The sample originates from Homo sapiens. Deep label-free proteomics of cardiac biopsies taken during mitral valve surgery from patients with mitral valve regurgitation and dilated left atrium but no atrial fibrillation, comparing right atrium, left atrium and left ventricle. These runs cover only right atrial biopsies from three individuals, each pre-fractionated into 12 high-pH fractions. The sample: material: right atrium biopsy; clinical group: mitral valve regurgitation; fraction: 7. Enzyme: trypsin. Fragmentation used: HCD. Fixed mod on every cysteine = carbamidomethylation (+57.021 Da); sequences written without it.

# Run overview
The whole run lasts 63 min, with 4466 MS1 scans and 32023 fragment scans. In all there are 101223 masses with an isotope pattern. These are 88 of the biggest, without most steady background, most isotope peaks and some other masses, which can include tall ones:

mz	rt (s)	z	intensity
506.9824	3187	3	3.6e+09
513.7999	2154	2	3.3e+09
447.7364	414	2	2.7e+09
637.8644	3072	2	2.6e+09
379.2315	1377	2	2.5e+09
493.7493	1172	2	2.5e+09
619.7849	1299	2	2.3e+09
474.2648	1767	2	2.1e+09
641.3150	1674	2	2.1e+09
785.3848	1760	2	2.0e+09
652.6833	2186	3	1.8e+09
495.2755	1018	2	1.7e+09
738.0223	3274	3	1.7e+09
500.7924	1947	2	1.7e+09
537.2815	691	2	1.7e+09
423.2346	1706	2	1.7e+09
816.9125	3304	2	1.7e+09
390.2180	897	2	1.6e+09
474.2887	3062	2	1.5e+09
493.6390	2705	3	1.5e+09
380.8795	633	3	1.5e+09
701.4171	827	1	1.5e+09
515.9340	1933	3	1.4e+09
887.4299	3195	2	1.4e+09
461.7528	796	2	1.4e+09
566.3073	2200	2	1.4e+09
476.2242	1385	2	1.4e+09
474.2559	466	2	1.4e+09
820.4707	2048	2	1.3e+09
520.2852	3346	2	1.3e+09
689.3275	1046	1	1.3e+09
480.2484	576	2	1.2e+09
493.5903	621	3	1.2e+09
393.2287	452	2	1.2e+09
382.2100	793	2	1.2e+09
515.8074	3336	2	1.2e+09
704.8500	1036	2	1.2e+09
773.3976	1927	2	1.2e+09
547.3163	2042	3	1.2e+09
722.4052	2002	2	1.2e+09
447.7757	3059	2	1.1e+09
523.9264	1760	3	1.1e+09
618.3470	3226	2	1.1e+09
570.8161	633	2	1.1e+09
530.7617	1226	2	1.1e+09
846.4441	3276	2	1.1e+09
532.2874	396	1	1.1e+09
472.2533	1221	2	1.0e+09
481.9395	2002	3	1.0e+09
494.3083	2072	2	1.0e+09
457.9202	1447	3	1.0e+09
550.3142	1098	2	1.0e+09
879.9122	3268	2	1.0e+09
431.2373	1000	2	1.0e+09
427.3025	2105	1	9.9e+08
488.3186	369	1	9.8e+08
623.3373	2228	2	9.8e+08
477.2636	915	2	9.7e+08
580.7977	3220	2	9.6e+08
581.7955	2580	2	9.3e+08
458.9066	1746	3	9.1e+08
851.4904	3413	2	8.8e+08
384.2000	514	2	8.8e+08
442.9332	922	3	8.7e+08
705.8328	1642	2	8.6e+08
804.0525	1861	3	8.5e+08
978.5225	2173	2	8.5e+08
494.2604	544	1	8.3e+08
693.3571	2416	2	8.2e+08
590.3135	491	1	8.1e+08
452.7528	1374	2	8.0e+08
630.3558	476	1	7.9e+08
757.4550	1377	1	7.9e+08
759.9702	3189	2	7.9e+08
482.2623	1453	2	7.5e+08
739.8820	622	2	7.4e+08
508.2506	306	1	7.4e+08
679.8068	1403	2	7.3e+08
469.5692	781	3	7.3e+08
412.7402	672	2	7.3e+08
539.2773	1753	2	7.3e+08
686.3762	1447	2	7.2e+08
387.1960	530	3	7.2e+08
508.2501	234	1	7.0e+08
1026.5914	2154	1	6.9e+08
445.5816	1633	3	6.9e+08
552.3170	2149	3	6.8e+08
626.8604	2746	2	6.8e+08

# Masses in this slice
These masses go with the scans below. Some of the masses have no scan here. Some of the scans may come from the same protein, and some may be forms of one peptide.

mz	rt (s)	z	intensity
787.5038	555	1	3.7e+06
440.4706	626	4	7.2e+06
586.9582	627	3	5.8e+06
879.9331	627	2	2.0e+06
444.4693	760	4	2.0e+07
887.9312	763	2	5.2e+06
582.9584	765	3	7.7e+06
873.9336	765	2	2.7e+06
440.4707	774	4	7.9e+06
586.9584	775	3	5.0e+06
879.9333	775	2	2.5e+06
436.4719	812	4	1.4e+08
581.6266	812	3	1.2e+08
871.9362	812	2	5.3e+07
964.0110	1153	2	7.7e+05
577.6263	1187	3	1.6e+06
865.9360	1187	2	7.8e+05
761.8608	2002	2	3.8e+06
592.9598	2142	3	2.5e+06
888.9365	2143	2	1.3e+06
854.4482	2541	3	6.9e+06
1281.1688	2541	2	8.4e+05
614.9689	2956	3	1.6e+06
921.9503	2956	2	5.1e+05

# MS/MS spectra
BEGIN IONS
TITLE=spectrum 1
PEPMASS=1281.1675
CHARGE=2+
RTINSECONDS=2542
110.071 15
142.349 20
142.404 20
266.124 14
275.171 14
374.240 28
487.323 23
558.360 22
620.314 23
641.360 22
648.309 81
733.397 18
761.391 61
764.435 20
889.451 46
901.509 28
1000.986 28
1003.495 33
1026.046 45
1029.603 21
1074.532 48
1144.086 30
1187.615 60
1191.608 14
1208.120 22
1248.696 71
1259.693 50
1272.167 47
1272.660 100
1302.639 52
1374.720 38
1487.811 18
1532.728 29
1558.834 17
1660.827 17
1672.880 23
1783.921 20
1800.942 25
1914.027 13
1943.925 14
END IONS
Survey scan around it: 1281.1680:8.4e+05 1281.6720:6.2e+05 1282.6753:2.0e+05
Assignment: (-17.03)-QASIQHIQNAIDTEKSQQALVQK - 99%
Source protein: ATP synthase peripheral stalk subunit b, mitochondrial (ATP5PB, P24539)
Peak annotations: 275.17: y_2, 374.24: y_3, 487.32: y_4, 558.36: y_5, 901.51: y_8, 1029.60: y_9, 1259.69: y_11, 1374.72: y_12, 1487.81: y_13, 1558.83: y_14, 1672.88: y_15, 1800.94: y_16, 1914.03: y_17, 1026.05: y_18^2, 648.31: b_6, 761.39: b_7, 889.45: b_8, 1003.50: b_9, 1074.53: b_10, 1187.62: b_11, 1302.64: b_12, 1532.73: b_14, 1660.83: b_15, 1144.09: b_21^2, 1208.12: b_22^2, 1783.92: y_16-NH3, 620.31: a_6, 733.40: a_7, 1272.17: parent-H2O^2, 1272.66: parent-NH3^2, 266.12: int QH, 110.07: imm(H)

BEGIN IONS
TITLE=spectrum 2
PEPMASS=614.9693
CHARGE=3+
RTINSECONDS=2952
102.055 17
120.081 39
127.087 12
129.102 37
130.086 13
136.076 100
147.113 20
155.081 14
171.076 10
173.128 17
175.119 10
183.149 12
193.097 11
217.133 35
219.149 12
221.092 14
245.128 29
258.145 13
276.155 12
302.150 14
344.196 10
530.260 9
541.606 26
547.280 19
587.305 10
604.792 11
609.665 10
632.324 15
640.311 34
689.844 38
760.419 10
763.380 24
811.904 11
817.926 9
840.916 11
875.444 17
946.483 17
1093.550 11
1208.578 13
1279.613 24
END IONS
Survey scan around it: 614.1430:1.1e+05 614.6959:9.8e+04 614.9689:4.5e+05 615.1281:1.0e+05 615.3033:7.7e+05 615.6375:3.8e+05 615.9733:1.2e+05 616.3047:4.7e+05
Assignment: YGPFVADFADKLNEQ(+0.98)K - 95%
Source protein: ATP synthase peripheral stalk subunit b, mitochondrial (ATP5PB, P24539)
Peak annotations: 147.11: y_1, 276.16: y_2, 632.32: y_5, 760.42: y_6, 875.44: y_7, 946.48: y_8, 1093.55: y_9, 547.28: y_9^2, 1208.58: y_10, 604.79: y_10^2, 1279.61: y_11, 640.31: y_11^2, 689.84: y_12^2, 763.38: y_13^2, 811.90: y_14^2, 541.61: y_14^3, 221.09: b_2, 129.10: y_1-H2O, 130.09: y_1-NH3, 258.15: y_2-H2O, 193.10: a_2, 127.09: int GP-CO, 155.08: int GP, 217.13: int PF-CO, 245.13: int PF, 302.15: int GPF, 344.20: int PFV, 530.26: int PFVAD, 102.06: imm(E), 120.08: imm(F), 136.08: imm(Y)

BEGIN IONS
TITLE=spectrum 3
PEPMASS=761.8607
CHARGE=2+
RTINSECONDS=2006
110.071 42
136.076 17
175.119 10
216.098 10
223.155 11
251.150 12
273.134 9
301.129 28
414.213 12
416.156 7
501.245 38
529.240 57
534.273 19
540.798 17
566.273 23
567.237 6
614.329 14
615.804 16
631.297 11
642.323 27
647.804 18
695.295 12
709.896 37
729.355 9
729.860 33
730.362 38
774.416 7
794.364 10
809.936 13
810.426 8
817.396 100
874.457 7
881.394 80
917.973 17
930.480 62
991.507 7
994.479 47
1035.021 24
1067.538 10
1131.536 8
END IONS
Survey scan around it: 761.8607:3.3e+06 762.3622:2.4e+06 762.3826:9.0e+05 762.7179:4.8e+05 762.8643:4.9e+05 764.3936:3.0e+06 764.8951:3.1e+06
Assignment: LDYHISVQNMM(+15.99)R - 55%; or LDYHISVQNM(+15.99)MR - 45%
The peaks do not settle the modification site.
Source protein: ATP synthase peripheral stalk subunit b, mitochondrial (ATP5PB, P24539)
Peak annotations (best match): 175.12: y_1, 567.24: y_4, 695.30: y_5, 794.36: y_6, 881.39: y_7, 994.48: y_8, 1131.54: y_9, 566.27: y_9^2, 647.80: y_10^2, 529.24: b_4, 642.32: b_5, 729.36: b_6, 631.30: y_5-CH4SO, 730.36: y_6-CH4SO, 817.40: y_7-CH4SO, 930.48: y_8-CH4SO, 1067.54: y_9-CH4SO, 534.27: y_9-CH4SO^2, 615.80: y_10-CH4SO^2, 501.25: a_4, 614.33: a_5, 729.86: parent-CH4SO^2, 223.16: int HI-CO, 251.15: int HI, 273.13: int YH-CO, 301.13: int YH, 414.21: int YHI, 416.16: int DYH, 110.07: imm(H), 136.08: imm(Y)

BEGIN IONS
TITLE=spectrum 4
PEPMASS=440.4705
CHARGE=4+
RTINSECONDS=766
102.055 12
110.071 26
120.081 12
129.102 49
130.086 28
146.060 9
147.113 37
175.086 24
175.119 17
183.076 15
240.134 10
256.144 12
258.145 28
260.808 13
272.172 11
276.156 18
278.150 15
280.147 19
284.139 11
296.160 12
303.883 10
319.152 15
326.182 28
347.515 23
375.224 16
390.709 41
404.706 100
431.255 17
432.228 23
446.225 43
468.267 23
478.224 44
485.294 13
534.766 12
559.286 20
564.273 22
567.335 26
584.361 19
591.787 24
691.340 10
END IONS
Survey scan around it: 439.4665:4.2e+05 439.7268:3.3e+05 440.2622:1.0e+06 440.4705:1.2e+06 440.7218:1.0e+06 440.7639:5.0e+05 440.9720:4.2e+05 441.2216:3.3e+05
Assignment: RKEQEHM(+15.99)INW(+15.99)VEK - 90%
Source protein: ATP synthase peripheral stalk subunit b, mitochondrial (ATP5PB, P24539)
Peak annotations: 147.11: y_1, 276.16: y_2, 375.22: y_3, 691.34: y_5, 404.71: b_6^2, 478.22: b_7^2, 319.15: b_7^3, 534.77: b_8^2, 591.79: b_9^2, 129.10: y_1-H2O, 130.09: y_1-NH3, 258.15: y_2-H2O, 559.29: y_4-H2O, 280.15: y_4-H2O^2, 102.06: imm(E), 110.07: imm(H)

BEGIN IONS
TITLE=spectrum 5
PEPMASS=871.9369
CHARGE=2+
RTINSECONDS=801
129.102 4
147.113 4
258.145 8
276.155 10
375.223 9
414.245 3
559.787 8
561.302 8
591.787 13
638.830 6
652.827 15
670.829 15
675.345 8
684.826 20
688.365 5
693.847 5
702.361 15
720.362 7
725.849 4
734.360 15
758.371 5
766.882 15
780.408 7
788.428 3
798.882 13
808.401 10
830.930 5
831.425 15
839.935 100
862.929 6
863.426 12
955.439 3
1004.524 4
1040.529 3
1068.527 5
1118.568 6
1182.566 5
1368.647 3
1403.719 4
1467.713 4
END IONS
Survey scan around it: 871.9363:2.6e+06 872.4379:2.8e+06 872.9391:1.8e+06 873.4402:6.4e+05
Compared with scan 4, the neutral mass is about 15.99 Da lighter. Recurring here: scan 4's b_9^2, y_1, y_2 and y_3. Shifted by that mass: that scan's y_5 to 675.35.
Assignment: RKEQEHM(+15.99)INWVEK - 99%
Source protein: ATP synthase peripheral stalk subunit b, mitochondrial (ATP5PB, P24539)
Peak annotations: 147.11: y_1, 276.16: y_2, 375.22: y_3, 561.30: y_4, 675.35: y_5, 788.43: y_6, 414.25: b_3, 808.40: b_6, 955.44: b_7, 1068.53: b_8, 1182.57: b_9, 591.79: b_9^2, 1368.65: b_10, 684.83: b_10^2, 1467.71: b_11, 734.36: b_11^2, 798.88: b_12^2, 129.10: y_1-H2O, 258.15: y_2-H2O, 1004.52: b_8-CH4SO, 1118.57: b_9-CH4SO, 1403.72: b_11-CH4SO, 725.85: b_11-NH3^2, 780.41: a_6, 1040.53: a_8, 839.94: parent-CH4SO^2, 862.93: parent-H2O^2, 863.43: parent-NH3^2

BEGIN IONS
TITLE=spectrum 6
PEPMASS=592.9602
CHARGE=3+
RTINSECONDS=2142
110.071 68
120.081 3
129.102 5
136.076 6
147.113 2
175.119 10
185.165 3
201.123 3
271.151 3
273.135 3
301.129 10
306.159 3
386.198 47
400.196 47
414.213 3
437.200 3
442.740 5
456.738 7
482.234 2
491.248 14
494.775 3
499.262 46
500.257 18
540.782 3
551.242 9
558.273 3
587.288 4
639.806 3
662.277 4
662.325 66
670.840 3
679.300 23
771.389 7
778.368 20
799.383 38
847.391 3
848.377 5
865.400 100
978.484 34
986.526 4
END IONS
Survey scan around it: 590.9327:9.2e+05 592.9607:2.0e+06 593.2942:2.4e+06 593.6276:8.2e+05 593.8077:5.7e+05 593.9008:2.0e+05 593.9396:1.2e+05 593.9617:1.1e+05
Assignment: NRLDYHISVQNMMR - 99%
Source protein: ATP synthase peripheral stalk subunit b, mitochondrial (ATP5PB, P24539)
Peak annotations: 175.12: y_1, 306.16: y_2, 437.20: y_3, 551.24: y_4, 679.30: y_5, 778.37: y_6, 865.40: y_7, 978.48: y_8, 558.27: y_9^2, 639.81: y_10^2, 271.15: b_2, 499.26: b_4, 662.33: b_5, 799.38: b_6, 400.20: b_6^2, 456.74: b_7^2, 500.26: b_8^2, 670.84: b_11^2, 662.28: y_5-NH3, 847.39: y_7-H2O, 848.38: y_7-NH3, 482.23: b_4-NH3, 491.25: b_8-H2O^2, 540.78: b_9-H2O^2, 771.39: a_6, 587.29: parent-NH3^3, 201.12: int IS, 273.14: int YH-CO, 301.13: int YH, 414.21: int YHI, 110.07: imm(H), 136.08: imm(Y)

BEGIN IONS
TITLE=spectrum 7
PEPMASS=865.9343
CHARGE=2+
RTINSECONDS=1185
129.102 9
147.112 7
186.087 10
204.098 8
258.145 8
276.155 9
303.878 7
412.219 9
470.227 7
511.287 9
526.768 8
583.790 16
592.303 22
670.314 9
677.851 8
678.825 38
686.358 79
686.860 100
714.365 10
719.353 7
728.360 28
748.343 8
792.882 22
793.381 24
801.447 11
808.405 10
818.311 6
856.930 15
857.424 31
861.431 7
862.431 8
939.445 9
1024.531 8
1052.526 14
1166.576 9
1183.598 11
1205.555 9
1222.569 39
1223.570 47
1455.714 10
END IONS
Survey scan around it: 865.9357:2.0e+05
Against scan 5, the neutral mass is about 12.01 Da lighter. The peaks in common include that scan's b_6, y_1 and y_2. Shifted by that mass, divided by the ion's charge: scan 5's b_10^2 to 678.83, b_11 to 1455.71, b_11^2 to 728.36, b_12^2 to 792.88.
Assignment: RKEQEHMINW(+3.99)VEK - 90%
Source protein: ATP synthase peripheral stalk subunit b, mitochondrial (ATP5PB, P24539)
Peak annotations: 147.11: y_1, 276.16: y_2, 808.41: b_6, 939.45: b_7, 470.23: b_7^2, 1052.53: b_8, 526.77: b_8^2, 1166.58: b_9, 583.79: b_9^2, 678.83: b_10^2, 1455.71: b_11, 728.36: b_11^2, 792.88: b_12^2, 129.10: y_1-H2O, 258.15: y_2-H2O, 670.31: b_10-NH3^2, 719.35: b_11-H2O^2, 1024.53: a_8, 856.93: parent-H2O^2, 857.42: parent-NH3^2, 793.38: b_12^2+i

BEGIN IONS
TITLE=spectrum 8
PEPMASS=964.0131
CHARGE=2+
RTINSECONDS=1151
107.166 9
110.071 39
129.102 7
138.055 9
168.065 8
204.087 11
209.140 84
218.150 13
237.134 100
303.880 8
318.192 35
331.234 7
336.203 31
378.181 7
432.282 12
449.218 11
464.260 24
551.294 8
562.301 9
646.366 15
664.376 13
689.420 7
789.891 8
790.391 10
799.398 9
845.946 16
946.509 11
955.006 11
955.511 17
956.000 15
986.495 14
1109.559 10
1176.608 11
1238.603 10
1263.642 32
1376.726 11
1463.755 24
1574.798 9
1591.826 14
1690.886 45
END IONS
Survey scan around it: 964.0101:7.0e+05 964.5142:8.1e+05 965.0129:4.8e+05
Assignment: HVVQSISTQ(+0.98)QEKETIAK - 80%; or HVVQSISTQQ(+0.98)EKETIAK - 15%
The peaks do not settle the modification site.
Source protein: ATP synthase peripheral stalk subunit b, mitochondrial (ATP5PB, P24539)
Peak annotations (best match): 218.15: y_2, 331.23: y_3, 432.28: y_4, 689.42: y_6, 1176.61: y_10, 1263.64: y_11, 1376.73: y_12, 1463.76: y_13, 1591.83: y_14, 1690.89: y_15, 845.95: y_15^2, 237.13: b_2, 336.20: b_3, 464.26: b_4, 551.29: b_5, 664.38: b_6, 1109.56: b_10, 1238.60: b_11, 129.10: y_1-H2O, 1574.80: y_14-NH3, 318.19: b_3-H2O, 646.37: b_6-H2O, 789.89: b_14-H2O^2, 209.14: a_2, 955.01: parent-H2O^2, 110.07: imm(H), 790.39: b_14-H2O^2+i, 955.51: parent-H2O^2+i

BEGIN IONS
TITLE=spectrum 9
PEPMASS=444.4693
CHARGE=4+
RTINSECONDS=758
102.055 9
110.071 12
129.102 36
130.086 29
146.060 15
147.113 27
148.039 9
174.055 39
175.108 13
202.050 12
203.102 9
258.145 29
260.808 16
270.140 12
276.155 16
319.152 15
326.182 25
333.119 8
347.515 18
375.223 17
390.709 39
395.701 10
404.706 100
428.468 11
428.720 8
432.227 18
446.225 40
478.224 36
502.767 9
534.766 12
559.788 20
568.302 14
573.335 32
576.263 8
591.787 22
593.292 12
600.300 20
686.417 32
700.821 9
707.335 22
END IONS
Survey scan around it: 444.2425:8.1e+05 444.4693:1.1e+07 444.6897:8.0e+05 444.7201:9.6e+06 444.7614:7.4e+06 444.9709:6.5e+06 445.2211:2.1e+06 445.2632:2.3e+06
Relative to scan 4, the neutral mass is about 16.00 Da heavier. The peaks in common include scan 4's b_6^2, b_7^2, b_7^3, b_8^2, b_9^2, y_1, y_2 and y_3. Shifted by that mass: that scan's y_5 to 707.34.
Assignment: RKEQEHM(+15.99)INW(+31.99)VEK - 90%
Source protein: ATP synthase peripheral stalk subunit b, mitochondrial (ATP5PB, P24539)
Peak annotations: 147.11: y_1, 276.16: y_2, 375.22: y_3, 593.29: y_4, 707.34: y_5, 404.71: b_6^2, 270.14: b_6^3, 478.22: b_7^2, 319.15: b_7^3, 534.77: b_8^2, 591.79: b_9^2, 700.82: b_10^2, 129.10: y_1-H2O, 130.09: y_1-NH3, 258.15: y_2-H2O, 576.26: y_4-NH3, 395.70: b_6-H2O^2, 428.47: parent-CH4SO^4, 333.12: int NW(+31.99), 102.06: imm(E), 110.07: imm(H), 428.72: parent-CH4SO^4+i

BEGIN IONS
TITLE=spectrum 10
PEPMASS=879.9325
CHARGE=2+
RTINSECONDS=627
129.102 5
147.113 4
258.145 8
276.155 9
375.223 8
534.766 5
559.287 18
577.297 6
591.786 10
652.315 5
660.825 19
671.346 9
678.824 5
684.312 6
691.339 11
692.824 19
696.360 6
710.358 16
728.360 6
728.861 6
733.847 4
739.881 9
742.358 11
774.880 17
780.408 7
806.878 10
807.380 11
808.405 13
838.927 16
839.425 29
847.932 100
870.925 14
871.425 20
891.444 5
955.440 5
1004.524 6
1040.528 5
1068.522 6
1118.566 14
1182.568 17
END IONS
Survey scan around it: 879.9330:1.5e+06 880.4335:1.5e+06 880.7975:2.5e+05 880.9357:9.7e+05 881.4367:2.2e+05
The same neutral mass as scan 4, in a different charge state, but 2 min earlier. Recurring here: that scan's b_8^2, b_9^2, y_1, y_2, y_3 and y_5.
Assignment: RKEQEHM(+15.99)INW(+15.99)VEK - 90%
Source protein: ATP synthase peripheral stalk subunit b, mitochondrial (ATP5PB, P24539)
Peak annotations: 147.11: y_1, 276.16: y_2, 375.22: y_3, 577.30: y_4, 691.34: y_5, 671.35: b_5, 808.41: b_6, 955.44: b_7, 1068.52: b_8, 534.77: b_8^2, 1182.57: b_9, 591.79: b_9^2, 692.82: b_10^2, 742.36: b_11^2, 806.88: b_12^2, 129.10: y_1-H2O, 258.15: y_2-H2O, 559.29: y_4-H2O, 891.44: b_7-CH4SO, 1004.52: b_8-CH4SO, 1118.57: b_9-CH4SO, 684.31: b_10-NH3^2, 733.85: b_11-NH3^2, 780.41: a_6, 1040.53: a_8, 847.93: parent-CH4SO^2, 870.93: parent-H2O^2, 871.43: parent-NH3^2, 807.38: b_12^2+i

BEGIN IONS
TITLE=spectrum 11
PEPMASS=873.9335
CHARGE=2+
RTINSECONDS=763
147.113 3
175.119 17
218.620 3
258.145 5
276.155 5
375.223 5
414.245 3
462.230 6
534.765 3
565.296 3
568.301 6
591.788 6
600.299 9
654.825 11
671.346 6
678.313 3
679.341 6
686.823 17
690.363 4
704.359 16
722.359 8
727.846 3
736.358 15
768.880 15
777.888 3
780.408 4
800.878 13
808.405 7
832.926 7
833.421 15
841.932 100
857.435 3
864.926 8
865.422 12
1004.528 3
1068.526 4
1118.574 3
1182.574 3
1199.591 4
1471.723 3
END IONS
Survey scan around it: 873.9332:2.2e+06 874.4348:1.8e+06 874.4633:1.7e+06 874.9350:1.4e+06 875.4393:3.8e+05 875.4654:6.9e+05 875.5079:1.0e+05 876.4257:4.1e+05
Relative to scan 5, this peptide measures about 3.99 Da heavier. Shared peaks include that scan's b_3, b_6, b_8, b_9, b_9^2, y_1, y_2 and y_3. Moved by the same mass, divided by the ion's charge: that scan's b_10^2 to 686.82, b_11^2 to 736.36, b_12^2 to 800.88, y_4 to 565.30, y_5 to 679.34.
Assignment: RKEQEHM(+15.99)INW(+3.99)VEK - 90%
Source protein: ATP synthase peripheral stalk subunit b, mitochondrial (ATP5PB, P24539)
Peak annotations: 147.11: y_1, 276.16: y_2, 375.22: y_3, 565.30: y_4, 679.34: y_5, 414.25: b_3, 671.35: b_5, 808.41: b_6, 1068.53: b_8, 534.77: b_8^2, 1182.57: b_9, 591.79: b_9^2, 686.82: b_10^2, 736.36: b_11^2, 800.88: b_12^2, 258.15: y_2-H2O, 1004.53: b_8-CH4SO, 1118.57: b_9-CH4SO, 678.31: b_10-NH3^2, 727.85: b_11-NH3^2, 780.41: a_6, 841.93: parent-CH4SO^2, 864.93: parent-H2O^2, 865.42: parent-NH3^2

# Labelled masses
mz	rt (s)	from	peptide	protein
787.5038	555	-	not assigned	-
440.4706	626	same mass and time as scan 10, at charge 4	RKEQEHM(+15.99)INW(+15.99)VEK	ATP5PB
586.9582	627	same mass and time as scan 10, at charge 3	RKEQEHM(+15.99)INW(+15.99)VEK	ATP5PB
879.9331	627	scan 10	RKEQEHM(+15.99)INW(+15.99)VEK	ATP5PB
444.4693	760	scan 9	RKEQEHM(+15.99)INW(+31.99)VEK	ATP5PB
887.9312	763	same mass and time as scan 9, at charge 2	RKEQEHM(+15.99)INW(+31.99)VEK	ATP5PB
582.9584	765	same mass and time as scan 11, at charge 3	RKEQEHM(+15.99)INW(+3.99)VEK	ATP5PB
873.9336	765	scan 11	RKEQEHM(+15.99)INW(+3.99)VEK	ATP5PB
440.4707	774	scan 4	RKEQEHM(+15.99)INW(+15.99)VEK	ATP5PB
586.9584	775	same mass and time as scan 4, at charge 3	RKEQEHM(+15.99)INW(+15.99)VEK	ATP5PB
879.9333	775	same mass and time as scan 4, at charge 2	RKEQEHM(+15.99)INW(+15.99)VEK	ATP5PB
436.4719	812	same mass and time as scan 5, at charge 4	RKEQEHM(+15.99)INWVEK	ATP5PB
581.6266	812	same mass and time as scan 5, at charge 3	RKEQEHM(+15.99)INWVEK	ATP5PB
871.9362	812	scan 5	RKEQEHM(+15.99)INWVEK	ATP5PB
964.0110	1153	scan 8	HVVQSISTQ(+0.98)QEKETIAK (site uncertain)	ATP5PB
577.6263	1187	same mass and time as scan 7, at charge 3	RKEQEHMINW(+3.99)VEK	ATP5PB
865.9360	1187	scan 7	RKEQEHMINW(+3.99)VEK	ATP5PB
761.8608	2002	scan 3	LDYHISVQNMM(+15.99)R (site uncertain)	ATP5PB
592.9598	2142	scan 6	NRLDYHISVQNMMR	ATP5PB
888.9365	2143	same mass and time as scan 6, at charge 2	NRLDYHISVQNMMR	ATP5PB
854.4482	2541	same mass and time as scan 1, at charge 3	(-17.03)-QASIQHIQNAIDTEKSQQALVQK	ATP5PB
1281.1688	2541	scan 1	(-17.03)-QASIQHIQNAIDTEKSQQALVQK	ATP5PB
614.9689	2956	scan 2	YGPFVADFADKLNEQ(+0.98)K	ATP5PB
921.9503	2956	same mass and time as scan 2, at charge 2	YGPFVADFADKLNEQ(+0.98)K	ATP5PB

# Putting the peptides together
- Scans 1, 2, 3, 4, 5, 6, 7, 8, 9, 10 and 11: 6 peptides of ATP synthase peripheral stalk subunit b, mitochondrial (ATP5PB, P24539). These scans cover residues 116-131, 140-162 and 195-238 of its 256 residues.